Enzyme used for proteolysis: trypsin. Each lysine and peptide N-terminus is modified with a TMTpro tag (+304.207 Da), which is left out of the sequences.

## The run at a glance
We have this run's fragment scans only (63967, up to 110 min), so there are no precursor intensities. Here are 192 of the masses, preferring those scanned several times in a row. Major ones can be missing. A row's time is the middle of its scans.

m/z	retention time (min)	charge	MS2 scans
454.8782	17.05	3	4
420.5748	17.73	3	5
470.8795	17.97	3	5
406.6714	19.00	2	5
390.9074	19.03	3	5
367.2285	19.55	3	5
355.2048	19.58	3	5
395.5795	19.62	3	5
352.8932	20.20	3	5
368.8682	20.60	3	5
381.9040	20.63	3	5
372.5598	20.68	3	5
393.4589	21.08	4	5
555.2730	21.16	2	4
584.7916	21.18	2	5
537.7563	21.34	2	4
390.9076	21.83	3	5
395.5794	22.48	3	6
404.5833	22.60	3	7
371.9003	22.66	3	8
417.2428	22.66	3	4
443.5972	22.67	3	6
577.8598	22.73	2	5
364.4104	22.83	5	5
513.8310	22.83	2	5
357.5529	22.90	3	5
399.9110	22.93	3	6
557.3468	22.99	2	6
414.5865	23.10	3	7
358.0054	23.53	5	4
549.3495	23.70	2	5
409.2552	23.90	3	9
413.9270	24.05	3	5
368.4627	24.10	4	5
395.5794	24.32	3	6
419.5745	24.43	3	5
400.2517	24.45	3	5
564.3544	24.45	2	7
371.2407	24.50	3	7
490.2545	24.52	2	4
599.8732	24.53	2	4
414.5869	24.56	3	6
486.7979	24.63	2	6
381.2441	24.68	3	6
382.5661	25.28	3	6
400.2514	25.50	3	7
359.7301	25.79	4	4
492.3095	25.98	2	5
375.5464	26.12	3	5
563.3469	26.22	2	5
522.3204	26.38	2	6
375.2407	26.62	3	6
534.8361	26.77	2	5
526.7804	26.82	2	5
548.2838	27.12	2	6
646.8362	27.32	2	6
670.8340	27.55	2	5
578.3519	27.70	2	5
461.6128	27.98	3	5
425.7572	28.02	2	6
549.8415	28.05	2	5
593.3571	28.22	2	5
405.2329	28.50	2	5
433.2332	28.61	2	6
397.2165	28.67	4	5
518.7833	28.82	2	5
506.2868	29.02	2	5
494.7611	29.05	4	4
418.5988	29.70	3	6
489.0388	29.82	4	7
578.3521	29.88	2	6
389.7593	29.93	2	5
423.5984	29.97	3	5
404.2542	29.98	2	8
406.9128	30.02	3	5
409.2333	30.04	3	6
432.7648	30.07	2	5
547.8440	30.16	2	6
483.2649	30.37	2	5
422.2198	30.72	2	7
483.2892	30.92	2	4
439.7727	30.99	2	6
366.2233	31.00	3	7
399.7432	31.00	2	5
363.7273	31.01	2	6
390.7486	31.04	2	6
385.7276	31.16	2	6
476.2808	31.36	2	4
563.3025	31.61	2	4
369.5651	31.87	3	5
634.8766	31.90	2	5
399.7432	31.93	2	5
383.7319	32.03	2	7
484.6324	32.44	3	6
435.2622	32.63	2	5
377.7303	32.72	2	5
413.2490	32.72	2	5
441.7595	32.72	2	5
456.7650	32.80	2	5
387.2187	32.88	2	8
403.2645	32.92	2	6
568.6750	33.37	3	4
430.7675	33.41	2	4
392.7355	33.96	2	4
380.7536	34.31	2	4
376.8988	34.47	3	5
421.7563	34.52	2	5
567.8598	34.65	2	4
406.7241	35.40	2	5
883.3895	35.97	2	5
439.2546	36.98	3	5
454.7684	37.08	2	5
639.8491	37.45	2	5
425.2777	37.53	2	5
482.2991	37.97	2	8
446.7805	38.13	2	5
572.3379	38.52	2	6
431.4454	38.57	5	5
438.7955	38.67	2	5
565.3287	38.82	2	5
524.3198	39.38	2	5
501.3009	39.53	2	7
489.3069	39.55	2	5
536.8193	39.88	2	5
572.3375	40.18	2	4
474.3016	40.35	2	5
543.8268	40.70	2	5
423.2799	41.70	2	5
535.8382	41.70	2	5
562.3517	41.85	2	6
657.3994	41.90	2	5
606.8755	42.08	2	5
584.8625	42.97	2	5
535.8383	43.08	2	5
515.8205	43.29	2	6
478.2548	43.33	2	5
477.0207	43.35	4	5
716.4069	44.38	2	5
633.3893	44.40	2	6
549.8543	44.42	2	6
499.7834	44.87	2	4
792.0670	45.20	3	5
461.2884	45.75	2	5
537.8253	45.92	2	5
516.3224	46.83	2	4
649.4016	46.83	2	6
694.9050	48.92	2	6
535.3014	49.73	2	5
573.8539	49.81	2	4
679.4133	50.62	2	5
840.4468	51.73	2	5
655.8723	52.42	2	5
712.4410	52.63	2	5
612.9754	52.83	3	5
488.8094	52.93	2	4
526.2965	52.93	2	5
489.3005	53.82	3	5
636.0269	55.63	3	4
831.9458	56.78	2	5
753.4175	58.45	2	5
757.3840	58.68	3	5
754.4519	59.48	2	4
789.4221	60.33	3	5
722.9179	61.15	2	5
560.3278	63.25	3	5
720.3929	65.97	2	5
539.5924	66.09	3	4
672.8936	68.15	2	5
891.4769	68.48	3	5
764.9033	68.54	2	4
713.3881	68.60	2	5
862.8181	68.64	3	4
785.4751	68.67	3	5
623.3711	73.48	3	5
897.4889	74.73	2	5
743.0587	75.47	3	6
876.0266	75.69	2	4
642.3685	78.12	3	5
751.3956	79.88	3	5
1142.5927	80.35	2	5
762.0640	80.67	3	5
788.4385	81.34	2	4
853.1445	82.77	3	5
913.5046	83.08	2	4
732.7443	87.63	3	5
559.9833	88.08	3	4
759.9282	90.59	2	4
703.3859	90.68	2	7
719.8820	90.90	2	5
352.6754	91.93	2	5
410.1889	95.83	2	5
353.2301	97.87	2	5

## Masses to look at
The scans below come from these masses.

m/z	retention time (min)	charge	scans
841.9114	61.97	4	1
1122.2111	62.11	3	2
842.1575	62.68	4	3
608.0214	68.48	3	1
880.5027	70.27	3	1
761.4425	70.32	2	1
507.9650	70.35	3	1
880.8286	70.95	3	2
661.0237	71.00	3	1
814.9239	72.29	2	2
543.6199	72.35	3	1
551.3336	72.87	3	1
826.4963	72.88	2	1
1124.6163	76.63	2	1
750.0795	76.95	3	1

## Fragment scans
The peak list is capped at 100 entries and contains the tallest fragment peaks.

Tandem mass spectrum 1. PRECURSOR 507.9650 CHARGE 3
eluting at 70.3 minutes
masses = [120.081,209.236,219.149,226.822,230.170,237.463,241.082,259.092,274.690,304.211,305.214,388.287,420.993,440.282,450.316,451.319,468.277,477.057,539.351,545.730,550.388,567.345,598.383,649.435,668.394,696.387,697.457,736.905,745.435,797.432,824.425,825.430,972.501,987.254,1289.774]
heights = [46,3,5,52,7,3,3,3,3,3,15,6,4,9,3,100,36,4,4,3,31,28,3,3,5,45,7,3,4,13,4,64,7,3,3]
Fragment annotation:
m/z 451.319: y1 +K
m/z 550.388: y2 +V
m/z 697.457: y3 +F
m/z 468.277: b1 +Y
m/z 567.345: b2 +V
m/z 696.387: b3 +E
m/z 825.430: b4 +E
m/z 972.501: b5 +F
m/z 440.282: a1
m/z 539.351: a2
m/z 668.394: a3
m/z 797.432: a4
m/z 241.082: internal-EE-H2O
m/z 259.092: internal-EE
m/z 120.081: F immonium
m/z 305.214: intact tag
Possible peptides:
1. YVEEFVK - 0.99

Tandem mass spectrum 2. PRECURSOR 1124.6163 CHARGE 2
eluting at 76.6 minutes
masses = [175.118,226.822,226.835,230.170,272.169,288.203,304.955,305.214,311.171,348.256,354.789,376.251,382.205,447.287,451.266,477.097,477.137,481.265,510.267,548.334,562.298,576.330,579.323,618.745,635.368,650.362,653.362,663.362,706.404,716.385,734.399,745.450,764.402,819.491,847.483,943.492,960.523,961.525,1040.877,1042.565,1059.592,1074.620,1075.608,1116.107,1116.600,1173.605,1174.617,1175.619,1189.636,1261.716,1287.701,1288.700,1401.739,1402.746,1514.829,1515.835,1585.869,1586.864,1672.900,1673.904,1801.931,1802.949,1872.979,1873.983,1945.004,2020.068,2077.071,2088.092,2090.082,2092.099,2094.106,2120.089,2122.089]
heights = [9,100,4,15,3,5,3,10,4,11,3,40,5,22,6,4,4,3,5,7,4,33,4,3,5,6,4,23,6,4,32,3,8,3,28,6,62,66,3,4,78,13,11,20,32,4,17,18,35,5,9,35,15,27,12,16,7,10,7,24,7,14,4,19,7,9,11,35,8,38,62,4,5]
Fragment annotation:
m/z 175.118: y1 +R
m/z 288.203: y2 +I
m/z 451.266: y3 +Y
m/z 579.323: y4 +Q
m/z 650.362: y5 +A
m/z 764.402: y6 +N
m/z 960.523: y8 +PV
m/z 1059.592: y9 +V
m/z 1174.617: y10 +D
m/z 1287.701: y11 +I
m/z 1401.739: y12 +N
m/z 1514.829: y13 +L
m/z 1585.869: y14 +A
m/z 1672.900: y15 +S
m/z 1801.931: y16 +E
m/z 1872.979: y17 +A
m/z 376.251: b1 +A
m/z 447.287: b2 +A
m/z 576.330: b3 +E
m/z 663.362: b4 +S
m/z 734.399: b5 +A
m/z 847.483: b6 +L
m/z 961.525: b7 +N
m/z 1189.636: b9 +ID
m/z 1288.700: b10 +V
m/z 562.298: y4-NH3
m/z 943.492: y8-NH3
m/z 1042.565: y9-NH3
m/z 716.385: b5-H2O
m/z 348.256: a1
m/z 548.334: a3
m/z 635.368: a4
m/z 706.404: a5
m/z 819.491: a6
m/z 1116.107: p-NH3 2+
m/z 311.171: internal-PVN
m/z 382.205: internal-PVNA
m/z 510.267: internal-PVNAQ
m/z 305.214: intact tag
m/z 1116.600: p-NH3 2+ isotope
m/z 1175.619: y10 isotope
m/z 1515.835: y13 isotope
m/z 1586.864: y14 isotope
m/z 1802.949: y16 isotope
Possible peptides:
1. AAESALNIDVPVNAQYIR - 0.99

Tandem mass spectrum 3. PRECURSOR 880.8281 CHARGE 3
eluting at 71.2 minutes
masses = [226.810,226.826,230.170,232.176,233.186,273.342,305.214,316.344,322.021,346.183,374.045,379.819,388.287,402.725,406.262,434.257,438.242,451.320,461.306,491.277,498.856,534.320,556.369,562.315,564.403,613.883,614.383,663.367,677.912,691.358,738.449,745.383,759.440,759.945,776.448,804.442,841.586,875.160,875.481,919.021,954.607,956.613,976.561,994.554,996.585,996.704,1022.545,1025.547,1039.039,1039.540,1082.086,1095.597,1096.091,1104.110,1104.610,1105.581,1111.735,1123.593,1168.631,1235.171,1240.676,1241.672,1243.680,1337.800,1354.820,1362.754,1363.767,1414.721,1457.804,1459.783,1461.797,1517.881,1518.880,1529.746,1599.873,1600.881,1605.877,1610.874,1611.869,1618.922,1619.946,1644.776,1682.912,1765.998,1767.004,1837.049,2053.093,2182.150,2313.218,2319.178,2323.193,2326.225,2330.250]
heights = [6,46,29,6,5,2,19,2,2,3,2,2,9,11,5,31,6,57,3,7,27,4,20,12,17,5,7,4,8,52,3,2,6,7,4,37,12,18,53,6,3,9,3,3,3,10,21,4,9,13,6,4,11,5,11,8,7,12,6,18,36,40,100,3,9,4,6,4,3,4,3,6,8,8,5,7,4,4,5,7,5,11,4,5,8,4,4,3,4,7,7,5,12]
Fragment annotation:
m/z 451.320: y1 +K
m/z 564.403: y2 +L
m/z 996.704: y3 +K
m/z 498.856: y3 2+
m/z 1111.735: y4 +D
m/z 556.369: y4 2+
m/z 613.883: y5 2+ +N[+0.9840]
m/z 1354.820: y6 +Q
m/z 677.912: y6 2+
m/z 1517.881: y7 +Y
m/z 759.440: y7 2+
m/z 1618.922: y8 +T
m/z 1765.998: y9 +F
m/z 1837.049: y10 +A
m/z 919.021: y10 2+
m/z 1104.110: y14 2+
m/z 434.257: b1 +E
m/z 491.277: b2 +G
m/z 562.315: b3 +A
m/z 691.358: b4 +E
m/z 804.442: b5 +L
m/z 875.481: b6 +A
m/z 1022.545: b7 +F
m/z 1123.593: b8 +T
m/z 1414.721: b10 +YQ
m/z 1529.746: b11 +N[+0.9840]
m/z 1644.776: b12 +D
m/z 1039.039: b13 2+ +K
m/z 1337.800: y6-NH3
m/z 1105.581: b8-H2O
m/z 406.262: a1
m/z 534.320: a3
m/z 663.367: a4
m/z 776.448: a5
m/z 994.554: a7
m/z 1095.597: a8
m/z 875.160: p-NH3 3+
m/z 305.214: intact tag
m/z 759.945: y7 2+ isotope
m/z 1039.540: b13 2+ isotope
m/z 1104.610: y14 2+ isotope
m/z 1518.880: y7 isotope
m/z 1767.004: y9 isotope
Possible peptides:
1. EGAELAFTYQN[+0.9840]DKLK - 0.99

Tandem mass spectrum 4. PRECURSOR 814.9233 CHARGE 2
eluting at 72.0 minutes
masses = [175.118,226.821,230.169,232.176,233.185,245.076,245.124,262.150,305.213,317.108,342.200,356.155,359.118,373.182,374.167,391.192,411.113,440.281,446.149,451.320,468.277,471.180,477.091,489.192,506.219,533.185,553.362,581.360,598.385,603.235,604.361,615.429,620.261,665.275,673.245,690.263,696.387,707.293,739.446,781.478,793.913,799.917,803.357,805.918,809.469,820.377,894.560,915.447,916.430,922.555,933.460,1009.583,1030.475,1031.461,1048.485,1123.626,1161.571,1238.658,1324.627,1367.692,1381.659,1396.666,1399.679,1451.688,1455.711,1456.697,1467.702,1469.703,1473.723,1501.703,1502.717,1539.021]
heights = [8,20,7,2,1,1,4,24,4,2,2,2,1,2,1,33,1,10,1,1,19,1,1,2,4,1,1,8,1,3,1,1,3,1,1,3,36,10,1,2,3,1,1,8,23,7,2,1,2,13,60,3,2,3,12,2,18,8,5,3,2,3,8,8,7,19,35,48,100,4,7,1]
Fragment annotation:
m/z 175.118: y1 +R
m/z 262.150: y2 +S
m/z 391.192: y3 +E
m/z 506.219: y4 +D
m/z 620.261: y5 +N
m/z 707.293: y6 +S
m/z 820.377: y7 +I
m/z 933.460: y8 +L
m/z 1048.485: y9 +D
m/z 1161.571: y10 +L
m/z 468.277: b1 +Y
m/z 581.360: b2 +L
m/z 696.387: b3 +D
m/z 809.469: b4 +L
m/z 922.555: b5 +I
m/z 1009.583: b6 +S
m/z 1123.626: b7 +N
m/z 1238.658: b8 +D
m/z 1367.692: b9 +E
m/z 245.124: y2-NH3
m/z 373.182: y3-H2O
m/z 374.167: y3-NH3
m/z 489.192: y4-NH3
m/z 603.235: y5-NH3
m/z 690.263: y6-NH3
m/z 803.357: y7-NH3
m/z 915.447: y8-H2O
m/z 916.430: y8-NH3
m/z 1030.475: y9-H2O
m/z 1031.461: y9-NH3
m/z 440.281: a1
m/z 553.362: a2
m/z 781.478: a4
m/z 894.560: a5
m/z 805.918: p-H2O 2+
m/z 245.076: internal-DE
m/z 317.108: internal-SND
m/z 342.200: internal-LDL
m/z 359.118: internal-NDE
m/z 446.149: internal-SNDE
m/z 305.213: intact tag
Possible peptides:
1. YLDLISNDESR - 0.99

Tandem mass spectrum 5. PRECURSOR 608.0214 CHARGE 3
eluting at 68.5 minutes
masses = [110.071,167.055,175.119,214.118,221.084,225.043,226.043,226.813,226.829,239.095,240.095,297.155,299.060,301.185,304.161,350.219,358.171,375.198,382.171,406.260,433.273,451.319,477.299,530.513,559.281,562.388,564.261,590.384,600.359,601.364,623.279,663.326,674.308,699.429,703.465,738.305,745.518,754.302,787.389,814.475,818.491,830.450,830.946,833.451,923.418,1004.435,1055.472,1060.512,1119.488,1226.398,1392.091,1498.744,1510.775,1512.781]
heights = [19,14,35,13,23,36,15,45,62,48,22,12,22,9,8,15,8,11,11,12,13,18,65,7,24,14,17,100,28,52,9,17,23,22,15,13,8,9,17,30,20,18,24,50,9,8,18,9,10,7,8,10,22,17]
Fragment annotation: nothing assigned
Possible peptides: no reliable match

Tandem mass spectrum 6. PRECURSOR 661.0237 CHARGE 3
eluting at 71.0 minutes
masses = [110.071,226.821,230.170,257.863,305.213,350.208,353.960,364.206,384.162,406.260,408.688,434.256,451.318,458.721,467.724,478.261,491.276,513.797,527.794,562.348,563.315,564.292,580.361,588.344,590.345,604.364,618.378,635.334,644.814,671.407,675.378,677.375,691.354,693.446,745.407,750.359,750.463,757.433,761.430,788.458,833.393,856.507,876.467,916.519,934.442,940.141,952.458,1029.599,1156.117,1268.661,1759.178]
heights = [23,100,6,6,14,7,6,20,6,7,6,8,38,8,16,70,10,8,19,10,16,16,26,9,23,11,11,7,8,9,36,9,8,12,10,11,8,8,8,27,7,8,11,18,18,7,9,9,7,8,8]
Fragment annotation:
m/z 588.344: y5
m/z 675.378: y6 +S
m/z 788.458: y7 +L
m/z 916.519: y8 +Q
m/z 1029.599: y9 +L
m/z 406.260: b1 +T
m/z 635.334: b3 +NN[+0.9840]
m/z 750.359: b4 +D
m/z 952.458: b6 +TT
m/z 833.393: b5-H2O
m/z 934.442: b6-H2O
m/z 305.213: intact tag
Possible peptides:
1. TNN[+0.9840]DTTLQLSSVLNR - 0.55
2. TN[+0.9840]NDTTLQLSSVLNR - 0.40

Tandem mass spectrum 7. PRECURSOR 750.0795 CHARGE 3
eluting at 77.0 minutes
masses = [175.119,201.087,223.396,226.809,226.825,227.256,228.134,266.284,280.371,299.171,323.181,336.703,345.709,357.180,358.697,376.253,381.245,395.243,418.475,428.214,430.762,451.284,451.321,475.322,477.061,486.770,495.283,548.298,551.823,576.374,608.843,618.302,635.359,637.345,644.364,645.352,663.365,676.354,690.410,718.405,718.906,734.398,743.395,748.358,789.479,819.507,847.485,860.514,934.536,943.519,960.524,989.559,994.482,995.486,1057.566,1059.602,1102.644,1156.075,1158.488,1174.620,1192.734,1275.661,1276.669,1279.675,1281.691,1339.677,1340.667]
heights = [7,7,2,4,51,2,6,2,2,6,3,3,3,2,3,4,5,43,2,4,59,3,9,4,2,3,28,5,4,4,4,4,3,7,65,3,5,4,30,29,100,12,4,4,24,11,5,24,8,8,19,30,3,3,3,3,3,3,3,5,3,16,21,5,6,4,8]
The same neutral mass as scan 2, in a different charge state and at about the same time. Shared peaks include scan 2's b1, b4, b5, b6, y1, y8, y9 and y10.
Fragment annotation:
m/z 175.119: y1 +R
m/z 960.524: y8
m/z 1059.602: y9 +V
m/z 1174.620: y10 +D
m/z 644.364: y11 2+ +I
m/z 376.253: b1 +A
m/z 663.365: b4 +AES
m/z 734.398: b5 +A
m/z 847.485: b6 +L
m/z 635.359: y11-H2O 2+
m/z 645.352: b4-H2O
m/z 943.519: b7-H2O
Possible peptides:
1. AAESALNIDVPVNAQYIR - 0.99

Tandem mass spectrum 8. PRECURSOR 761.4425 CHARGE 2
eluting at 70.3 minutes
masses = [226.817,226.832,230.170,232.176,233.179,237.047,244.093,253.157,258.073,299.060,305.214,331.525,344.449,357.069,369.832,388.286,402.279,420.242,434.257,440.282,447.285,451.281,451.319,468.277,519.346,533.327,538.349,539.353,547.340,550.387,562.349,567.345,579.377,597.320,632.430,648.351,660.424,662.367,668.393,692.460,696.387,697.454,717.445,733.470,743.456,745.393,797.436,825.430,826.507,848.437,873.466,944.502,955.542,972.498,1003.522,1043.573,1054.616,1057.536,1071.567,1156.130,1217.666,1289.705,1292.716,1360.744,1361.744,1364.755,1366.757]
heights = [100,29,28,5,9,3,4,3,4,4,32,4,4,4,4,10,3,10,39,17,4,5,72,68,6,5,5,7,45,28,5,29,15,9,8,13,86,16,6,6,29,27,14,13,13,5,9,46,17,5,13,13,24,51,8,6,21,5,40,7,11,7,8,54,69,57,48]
Same neutral mass as scan 1, in a different charge state and at about the same time. Recurring here: scan 1's b1, b2, b3, b4, b5, y1, y2 and y3.
Fragment annotation:
m/z 451.319: y1 +K
m/z 550.387: y2 +V
m/z 697.454: y3 +F
m/z 955.542: y5 +EE
m/z 1054.616: y6 +V
m/z 468.277: b1 +Y
m/z 567.345: b2 +V
m/z 696.387: b3 +E
m/z 825.430: b4 +E
m/z 972.498: b5 +F
m/z 1071.567: b6 +V
m/z 440.282: a1
m/z 539.353: a2
m/z 668.393: a3
m/z 797.436: a4
m/z 944.502: a5
m/z 1043.573: a6
m/z 305.214: intact tag
Possible peptides:
1. YVEEFVK - 0.99

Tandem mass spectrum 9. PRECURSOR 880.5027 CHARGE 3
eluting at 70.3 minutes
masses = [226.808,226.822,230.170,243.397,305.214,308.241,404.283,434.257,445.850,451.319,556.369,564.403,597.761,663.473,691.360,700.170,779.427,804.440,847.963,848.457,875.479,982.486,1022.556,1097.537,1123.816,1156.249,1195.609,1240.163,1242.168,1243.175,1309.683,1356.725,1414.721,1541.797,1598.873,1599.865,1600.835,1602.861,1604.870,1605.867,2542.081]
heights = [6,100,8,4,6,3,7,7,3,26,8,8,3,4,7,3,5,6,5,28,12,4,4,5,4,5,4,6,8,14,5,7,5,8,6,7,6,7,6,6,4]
Compared with scan 3, the neutral mass is about 0.98 Da lighter. Shared peaks include that scan's b4, b5, b6, b7, b10, y1, y2 and y4 2+.
Fragment annotation:
m/z 451.319: y1 +K
m/z 564.403: y2 +L
m/z 556.369: y4 2+ +DK
m/z 434.257: b1 +E
m/z 691.360: b4 +GAE
m/z 804.440: b5 +L
m/z 875.479: b6 +A
m/z 1022.556: b7 +F
m/z 1414.721: b10 +TYQ
m/z 305.214: intact tag
Possible peptides:
1. EGAELAFTYQNDKLK - 0.99

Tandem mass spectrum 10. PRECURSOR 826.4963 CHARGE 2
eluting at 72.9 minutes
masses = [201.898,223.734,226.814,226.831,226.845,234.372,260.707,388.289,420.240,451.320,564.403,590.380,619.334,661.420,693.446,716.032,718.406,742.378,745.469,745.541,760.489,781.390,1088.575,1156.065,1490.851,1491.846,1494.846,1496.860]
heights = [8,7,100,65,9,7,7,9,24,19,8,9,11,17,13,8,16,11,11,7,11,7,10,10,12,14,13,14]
Fragment annotation:
m/z 451.320: y1 +K
m/z 564.403: y2 +L
m/z 693.446: y3 +E
m/z 420.240: b1 +D
m/z 619.334: b4 +GAA
m/z 718.406: b5 +V
Possible peptides:
1. DGAAVLQELK - 0.99

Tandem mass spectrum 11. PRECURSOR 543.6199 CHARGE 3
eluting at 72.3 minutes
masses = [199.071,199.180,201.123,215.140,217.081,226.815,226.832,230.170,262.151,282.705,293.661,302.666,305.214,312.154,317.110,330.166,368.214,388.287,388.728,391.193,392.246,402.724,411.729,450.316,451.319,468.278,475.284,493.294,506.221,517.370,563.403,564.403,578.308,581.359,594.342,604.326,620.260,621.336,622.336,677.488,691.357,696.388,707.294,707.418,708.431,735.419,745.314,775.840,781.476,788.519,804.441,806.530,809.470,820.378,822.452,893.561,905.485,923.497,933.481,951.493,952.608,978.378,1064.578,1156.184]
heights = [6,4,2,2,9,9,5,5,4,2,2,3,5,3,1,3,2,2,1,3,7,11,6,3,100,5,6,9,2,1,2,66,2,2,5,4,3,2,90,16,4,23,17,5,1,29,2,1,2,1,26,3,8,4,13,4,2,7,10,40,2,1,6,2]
Same neutral mass as scan 4, in a different charge state and at about the same time. The peaks in common include scan 4's b3, b4, y2, y3, y4, y5, y6 and y7.
Fragment annotation:
m/z 262.151: y2 +SR
m/z 391.193: y3 +E
m/z 506.221: y4 +D
m/z 620.260: y5 +N
m/z 707.294: y6 +S
m/z 820.378: y7 +I
m/z 468.278: b1 +Y
m/z 581.359: b2 +L
m/z 696.388: b3 +D
m/z 809.470: b4 +L
m/z 781.476: a4
m/z 305.214: intact tag
Possible peptides:
1. YLDLISNDESR - 0.90

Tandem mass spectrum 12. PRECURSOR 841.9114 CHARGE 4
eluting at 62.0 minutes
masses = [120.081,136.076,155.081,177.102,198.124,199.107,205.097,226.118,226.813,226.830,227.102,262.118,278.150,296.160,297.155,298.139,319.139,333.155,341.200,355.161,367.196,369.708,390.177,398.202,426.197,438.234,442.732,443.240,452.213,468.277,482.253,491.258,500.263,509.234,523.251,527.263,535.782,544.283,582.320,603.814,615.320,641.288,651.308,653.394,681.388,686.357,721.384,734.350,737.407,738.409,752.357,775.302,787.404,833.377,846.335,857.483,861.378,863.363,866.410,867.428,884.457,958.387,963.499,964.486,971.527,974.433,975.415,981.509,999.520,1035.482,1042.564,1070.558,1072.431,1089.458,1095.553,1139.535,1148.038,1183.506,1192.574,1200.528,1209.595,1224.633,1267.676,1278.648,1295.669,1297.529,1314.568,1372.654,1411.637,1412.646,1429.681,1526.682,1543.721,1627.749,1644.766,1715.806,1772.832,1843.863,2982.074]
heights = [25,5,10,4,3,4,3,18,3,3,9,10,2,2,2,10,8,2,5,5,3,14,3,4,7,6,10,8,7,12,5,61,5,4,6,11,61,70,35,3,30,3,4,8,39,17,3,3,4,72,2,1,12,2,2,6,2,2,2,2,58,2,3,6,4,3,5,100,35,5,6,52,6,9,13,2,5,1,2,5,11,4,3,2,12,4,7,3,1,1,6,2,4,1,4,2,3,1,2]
Fragment annotation:
m/z 544.283: y5
m/z 615.320: y6 +A
m/z 686.357: y7 +A
m/z 787.404: y8 +T
m/z 884.457: y9 +P
m/z 442.732: y9 2+
m/z 981.509: y10 +P
m/z 491.258: y10 2+
m/z 1095.553: y11 +N
m/z 1209.595: y12 +N
m/z 1372.654: y13 +Y
m/z 1429.681: y14 +G
m/z 1543.721: y15 +N
m/z 1644.766: y16 +T
m/z 1715.806: y17 +A
m/z 1772.832: y18 +G
m/z 1843.863: y19 +A
m/z 1035.482: y21 2+ +PE
m/z 1148.038: y24 2+ +PGA
m/z 468.277: b1 +Y
m/z 582.320: b2 +N
m/z 681.388: b3 +V
m/z 738.409: b4 +G
m/z 999.520: b6 +FN
m/z 1070.558: b7 +A
m/z 1224.633: b9 +PG
m/z 1295.669: b10 +A
m/z 867.428: y9-NH3
m/z 963.499: y10-H2O
m/z 964.486: y10-NH3
m/z 482.253: y10-H2O 2+
m/z 1192.574: y12-NH3
m/z 1412.646: y14-NH3
m/z 1526.682: y15-NH3
m/z 1627.749: y16-NH3
m/z 1139.535: y24-NH3 2+
m/z 721.384: b4-NH3
m/z 1278.648: b10-NH3
m/z 653.394: a3
m/z 971.527: a6
m/z 1042.564: a7
m/z 1267.676: a10
m/z 155.081: internal-PG
m/z 177.102: internal-GF-CO
m/z 199.107: internal-PT
m/z 205.097: internal-GF
m/z 226.118: internal-APG
m/z 227.102: internal-PE
m/z 262.118: internal-FN
m/z 278.150: internal-PPT-H2O
m/z 296.160: internal-PPT
m/z 297.155: internal-APGA
m/z 298.139: internal-APE
m/z 319.139: internal-GFN
m/z 333.155: internal-FNA
m/z 355.161: internal-GAPE
m/z 367.196: internal-PPTA
m/z 390.177: internal-GFNA
m/z 426.197: internal-PEAGA
m/z 438.234: internal-PPTAA
m/z 452.213: internal-PGAPE
m/z 523.251: internal-PGAPEA
m/z 120.081: F immonium
m/z 136.076: Y immonium
Possible peptides:
1. YNVGFNAPGAPEAGATNGYNNPPTAAPGNTR - 0.99

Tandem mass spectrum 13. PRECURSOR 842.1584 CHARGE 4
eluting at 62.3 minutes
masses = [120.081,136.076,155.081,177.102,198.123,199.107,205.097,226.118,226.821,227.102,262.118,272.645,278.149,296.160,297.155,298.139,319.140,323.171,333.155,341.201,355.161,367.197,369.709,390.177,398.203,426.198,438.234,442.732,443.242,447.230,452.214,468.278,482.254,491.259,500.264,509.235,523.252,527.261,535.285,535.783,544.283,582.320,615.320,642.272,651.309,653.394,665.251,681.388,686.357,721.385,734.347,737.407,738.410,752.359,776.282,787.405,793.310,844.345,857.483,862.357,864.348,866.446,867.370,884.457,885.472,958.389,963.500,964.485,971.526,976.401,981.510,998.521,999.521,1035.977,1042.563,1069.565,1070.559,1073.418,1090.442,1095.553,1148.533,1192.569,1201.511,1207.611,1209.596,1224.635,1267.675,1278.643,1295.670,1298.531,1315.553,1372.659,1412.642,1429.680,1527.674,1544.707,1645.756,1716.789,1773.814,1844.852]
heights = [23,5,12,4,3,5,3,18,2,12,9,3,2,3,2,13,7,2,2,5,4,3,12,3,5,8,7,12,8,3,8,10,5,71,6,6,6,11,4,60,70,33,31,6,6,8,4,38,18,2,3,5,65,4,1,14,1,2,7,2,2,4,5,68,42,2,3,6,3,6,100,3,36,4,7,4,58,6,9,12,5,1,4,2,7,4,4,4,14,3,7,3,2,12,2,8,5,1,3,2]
Compared with scan 12, the neutral mass is about 0.99 Da heavier. The peaks in common include scan 12's y9, y9 2+, y10, y10 2+, y11, y12, y13 and y14. Moved by the same mass: scan 12's y15 to 1544.707, y16 to 1645.756, y17 to 1716.789, y18 to 1773.814, y19 to 1844.852.
Fragment annotation:
m/z 447.230: y4
m/z 544.283: y5 +P
m/z 272.645: y5 2+
m/z 615.320: y6 +A
m/z 686.357: y7 +A
m/z 787.405: y8 +T
m/z 884.457: y9 +P
m/z 442.732: y9 2+
m/z 981.510: y10 +P
m/z 491.259: y10 2+
m/z 1095.553: y11 +N
m/z 1209.596: y12 +N
m/z 1372.659: y13 +Y
m/z 1429.680: y14 +G
m/z 1544.707: y15 +N[+0.9840]
m/z 1645.756: y16 +T
m/z 1716.789: y17 +A
m/z 1773.814: y18 +G
m/z 1844.852: y19 +A
m/z 1035.977: y21 2+ +PE
m/z 1148.533: y24 2+ +PGA
m/z 468.278: b1 +Y
m/z 582.320: b2 +N
m/z 681.388: b3 +V
m/z 738.410: b4 +G
m/z 885.472: b5 +F
m/z 999.521: b6 +N
m/z 1070.559: b7 +A
m/z 1224.635: b9 +PG
m/z 1295.670: b10 +A
m/z 527.261: y5-NH3
m/z 866.446: y9-H2O
m/z 963.500: y10-H2O
m/z 964.485: y10-NH3
m/z 482.254: y10-H2O 2+
m/z 1192.569: y12-NH3
m/z 1412.642: y14-NH3
m/z 1527.674: y15-NH3
m/z 721.385: b4-NH3
m/z 1207.611: b9-NH3
m/z 1278.643: b10-NH3
m/z 653.394: a3
m/z 857.483: a5
m/z 971.526: a6
m/z 1042.563: a7
m/z 1267.675: a10
m/z 155.081: internal-PG
m/z 177.102: internal-GF-CO
m/z 199.107: internal-PT
m/z 205.097: internal-GF
m/z 226.118: internal-APG
m/z 227.102: internal-PE
m/z 262.118: internal-FN
m/z 278.149: internal-PPT-H2O
m/z 296.160: internal-PPT
m/z 297.155: internal-APGA
m/z 298.139: internal-APE
m/z 319.140: internal-GFN
m/z 323.171: internal-PGAP
m/z 333.155: internal-FNA
m/z 355.161: internal-GAPE
m/z 367.197: internal-PPTA
m/z 390.177: internal-GFNA
m/z 426.198: internal-PEAGA
m/z 438.234: internal-PPTAA
m/z 452.214: internal-PGAPE
m/z 523.252: internal-PGAPEA
m/z 535.285: internal-PPTAAP
m/z 120.081: F immonium
m/z 136.076: Y immonium
Possible peptides:
1. YNVGFNAPGAPEAGATN[+0.9840]GYNNPPTAAPGNTR - 0.99

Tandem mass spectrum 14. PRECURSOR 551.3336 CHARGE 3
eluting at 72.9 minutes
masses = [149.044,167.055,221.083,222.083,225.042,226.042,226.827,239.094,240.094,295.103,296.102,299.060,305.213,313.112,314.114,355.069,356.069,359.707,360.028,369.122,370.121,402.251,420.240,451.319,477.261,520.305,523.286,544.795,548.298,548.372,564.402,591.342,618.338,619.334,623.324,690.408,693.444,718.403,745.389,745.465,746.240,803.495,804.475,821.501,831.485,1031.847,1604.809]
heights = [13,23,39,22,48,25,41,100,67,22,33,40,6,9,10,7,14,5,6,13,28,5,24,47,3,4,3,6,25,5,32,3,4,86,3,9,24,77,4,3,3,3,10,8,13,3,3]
The same neutral mass as scan 10, at another charge and at about the same time. Recurring here: that scan's b1, b4, b5, y1, y2 and y3.
Fragment annotation:
m/z 451.319: y1 +K
m/z 564.402: y2 +L
m/z 693.444: y3 +E
m/z 821.501: y4 +Q
m/z 420.240: b1 +D
m/z 477.261: b2 +G
m/z 548.298: b3 +A
m/z 619.334: b4 +A
m/z 718.403: b5 +V
m/z 831.485: b6 +L
m/z 803.495: y4-H2O
m/z 804.475: y4-NH3
m/z 402.251: y4-H2O 2+
m/z 520.305: a3
m/z 591.342: a4
m/z 690.408: a5
m/z 305.213: intact tag
Possible peptides:
1. DGAAVLQELK - 0.99

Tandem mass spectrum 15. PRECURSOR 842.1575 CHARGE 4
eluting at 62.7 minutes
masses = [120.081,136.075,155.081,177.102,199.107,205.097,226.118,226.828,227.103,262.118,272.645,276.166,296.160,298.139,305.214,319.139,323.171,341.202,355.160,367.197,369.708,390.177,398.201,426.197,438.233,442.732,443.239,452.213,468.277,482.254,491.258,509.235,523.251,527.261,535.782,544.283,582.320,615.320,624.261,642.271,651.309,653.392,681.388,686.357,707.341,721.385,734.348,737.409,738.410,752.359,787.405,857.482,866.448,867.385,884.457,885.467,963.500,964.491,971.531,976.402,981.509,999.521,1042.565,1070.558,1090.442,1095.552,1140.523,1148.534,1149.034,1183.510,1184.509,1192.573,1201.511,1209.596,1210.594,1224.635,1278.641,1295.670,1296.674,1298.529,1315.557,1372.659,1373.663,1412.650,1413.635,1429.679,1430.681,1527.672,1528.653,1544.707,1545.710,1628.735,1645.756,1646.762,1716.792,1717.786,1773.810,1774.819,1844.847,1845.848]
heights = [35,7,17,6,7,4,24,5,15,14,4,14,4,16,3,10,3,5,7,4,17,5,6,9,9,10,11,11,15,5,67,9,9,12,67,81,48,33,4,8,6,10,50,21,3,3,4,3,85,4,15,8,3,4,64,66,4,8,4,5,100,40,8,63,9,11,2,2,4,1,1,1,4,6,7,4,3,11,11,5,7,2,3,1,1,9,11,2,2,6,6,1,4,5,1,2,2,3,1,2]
The same precursor as scan 13 and at about the same time. Recurring here: that scan's y13, y14, y15, y16, y17, y18, y19 and y24 2+.
Fragment annotation:
m/z 276.166: y2 +TR
m/z 544.283: y5 +PGN
m/z 272.645: y5 2+
m/z 615.320: y6 +A
m/z 686.357: y7 +A
m/z 787.405: y8 +T
m/z 884.457: y9 +P
m/z 442.732: y9 2+
m/z 981.509: y10 +P
m/z 491.258: y10 2+
m/z 1095.552: y11 +N
m/z 1209.596: y12 +N
m/z 1372.659: y13 +Y
m/z 1429.679: y14 +G
m/z 1544.707: y15 +N[+0.9840]
m/z 1645.756: y16 +T
m/z 1716.792: y17 +A
m/z 1773.810: y18 +G
m/z 1844.847: y19 +A
m/z 1148.534: y24 2+
m/z 468.277: b1 +Y
m/z 582.320: b2 +N
m/z 681.388: b3 +V
m/z 738.410: b4 +G
m/z 999.521: b6 +FN
m/z 1070.558: b7 +A
m/z 1224.635: b9 +PG
m/z 1295.670: b10 +A
m/z 527.261: y5-NH3
m/z 866.448: y9-H2O
m/z 963.500: y10-H2O
m/z 964.491: y10-NH3
m/z 482.254: y10-H2O 2+
m/z 1192.573: y12-NH3
m/z 1412.650: y14-NH3
m/z 1527.672: y15-NH3
m/z 1628.735: y16-NH3
m/z 721.385: b4-NH3
m/z 1278.641: b10-NH3
m/z 653.392: a3
m/z 971.531: a6
m/z 1042.565: a7
m/z 155.081: internal-PG
m/z 177.102: internal-GF-CO
m/z 199.107: internal-PT
m/z 205.097: internal-GF
m/z 226.118: internal-APG
m/z 227.103: internal-PE
m/z 262.118: internal-FN
m/z 296.160: internal-PPT
m/z 298.139: internal-APE
m/z 319.139: internal-GFN
m/z 323.171: internal-PGAP
m/z 355.160: internal-GAPE
m/z 367.197: internal-PPTA
m/z 390.177: internal-GFNA
m/z 426.197: internal-PEAGA
m/z 438.233: internal-PPTAA
m/z 452.213: internal-PGAPE
m/z 523.251: internal-PGAPEA
m/z 120.081: F immonium
m/z 136.075: Y immonium
m/z 305.214: intact tag
m/z 885.467: y9 isotope
m/z 1149.034: y24 2+ isotope
m/z 1210.594: y12 isotope
m/z 1296.674: b10 isotope
m/z 1373.663: y13 isotope
m/z 1430.681: y14 isotope
m/z 1545.710: y15 isotope
m/z 1646.762: y16 isotope
m/z 1717.786: y17 isotope
m/z 1774.819: y18 isotope
m/z 1845.848: y19 isotope
Possible peptides:
1. YNVGFNAPGAPEAGATN[+0.9840]GYNNPPTAAPGNTR - 0.98

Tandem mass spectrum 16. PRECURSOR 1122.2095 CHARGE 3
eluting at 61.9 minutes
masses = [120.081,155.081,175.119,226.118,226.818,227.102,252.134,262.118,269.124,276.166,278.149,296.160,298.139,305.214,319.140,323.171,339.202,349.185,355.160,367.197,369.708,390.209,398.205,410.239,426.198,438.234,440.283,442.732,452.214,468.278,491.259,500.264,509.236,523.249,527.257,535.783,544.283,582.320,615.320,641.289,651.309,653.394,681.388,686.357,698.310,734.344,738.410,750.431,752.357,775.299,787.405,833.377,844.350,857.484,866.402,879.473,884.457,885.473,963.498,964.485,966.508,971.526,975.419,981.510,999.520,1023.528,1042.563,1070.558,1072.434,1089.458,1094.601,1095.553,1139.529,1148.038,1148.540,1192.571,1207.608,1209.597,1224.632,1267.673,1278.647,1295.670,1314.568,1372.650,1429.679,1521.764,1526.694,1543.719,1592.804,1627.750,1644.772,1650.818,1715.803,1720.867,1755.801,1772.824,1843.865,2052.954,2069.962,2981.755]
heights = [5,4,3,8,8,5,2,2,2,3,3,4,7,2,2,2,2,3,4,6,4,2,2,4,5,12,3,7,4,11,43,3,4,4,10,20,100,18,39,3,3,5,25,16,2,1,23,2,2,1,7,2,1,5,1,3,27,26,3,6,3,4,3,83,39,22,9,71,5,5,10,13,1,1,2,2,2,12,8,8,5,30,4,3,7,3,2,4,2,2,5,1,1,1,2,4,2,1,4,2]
Same neutral mass as scan 12, at another charge and at about the same time. Shared peaks include that scan's y13, y14, y15, y16, y17, y18, y19 and y24 2+.
Fragment annotation:
m/z 175.119: y1 +R
m/z 276.166: y2 +T
m/z 390.209: y3 +N
m/z 544.283: y5 +PG
m/z 615.320: y6 +A
m/z 686.357: y7 +A
m/z 787.405: y8 +T
m/z 884.457: y9 +P
m/z 442.732: y9 2+
m/z 981.510: y10 +P
m/z 491.259: y10 2+
m/z 1095.553: y11 +N
m/z 1209.597: y12 +N
m/z 1372.650: y13 +Y
m/z 1429.679: y14 +G
m/z 1543.719: y15 +N
m/z 1644.772: y16 +T
m/z 1715.803: y17 +A
m/z 1772.824: y18 +G
m/z 1843.865: y19 +A
m/z 2069.962: y21 +PE
m/z 1148.038: y24 2+ +PGA
m/z 468.278: b1 +Y
m/z 582.320: b2 +N
m/z 681.388: b3 +V
m/z 738.410: b4 +G
m/z 885.473: b5 +F
m/z 999.520: b6 +N
m/z 1070.558: b7 +A
m/z 1224.632: b9 +PG
m/z 1295.670: b10 +A
m/z 1521.764: b12 +PE
m/z 1592.804: b13 +A
m/z 1720.867: b15 +GA
m/z 527.257: y5-NH3
m/z 963.498: y10-H2O
m/z 964.485: y10-NH3
m/z 1192.571: y12-NH3
m/z 1526.694: y15-NH3
m/z 1627.750: y16-NH3
m/z 1755.801: y18-NH3
m/z 1139.529: y24-NH3 2+
m/z 1207.608: b9-NH3
m/z 1278.647: b10-NH3
m/z 440.283: a1
m/z 653.394: a3
m/z 857.484: a5
m/z 971.526: a6
m/z 1042.563: a7
m/z 1267.673: a10
m/z 155.081: internal-PG
m/z 226.118: internal-APG
m/z 227.102: internal-PE
m/z 262.118: internal-FN
m/z 269.124: internal-PGN
m/z 278.149: internal-PPT-H2O
m/z 296.160: internal-PPT
m/z 298.139: internal-APE
m/z 319.140: internal-GFN
m/z 323.171: internal-PGAP
m/z 355.160: internal-GAPE
m/z 367.197: internal-PPTA
m/z 426.198: internal-PEAGA
m/z 438.234: internal-PPTAA
m/z 452.214: internal-PGAPE
m/z 523.249: internal-PGAPEA
m/z 120.081: F immonium
m/z 305.214: intact tag
m/z 1148.540: y24 2+ isotope
Possible peptides:
1. YNVGFNAPGAPEAGATNGYNNPPTAAPGNTR - 0.99

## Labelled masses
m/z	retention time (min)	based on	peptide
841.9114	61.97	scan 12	YNVGFNAPGAPEAGATNGYNNPPTAAPGNTR
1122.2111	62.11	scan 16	YNVGFNAPGAPEAGATNGYNNPPTAAPGNTR
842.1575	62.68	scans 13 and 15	YNVGFNAPGAPEAGATN[+0.9840]GYNNPPTAAPGNTR
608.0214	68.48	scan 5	unknown
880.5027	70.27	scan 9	EGAELAFTYQNDKLK
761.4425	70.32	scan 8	YVEEFVK
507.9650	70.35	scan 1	YVEEFVK
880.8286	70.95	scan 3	EGAELAFTYQN[+0.9840]DKLK
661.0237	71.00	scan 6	TNN[+0.9840]DTTLQLSSVLNR (site uncertain)
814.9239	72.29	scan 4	YLDLISNDESR
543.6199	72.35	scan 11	YLDLISNDESR
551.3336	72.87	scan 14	DGAAVLQELK
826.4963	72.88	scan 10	DGAAVLQELK
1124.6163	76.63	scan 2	AAESALNIDVPVNAQYIR
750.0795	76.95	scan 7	AAESALNIDVPVNAQYIR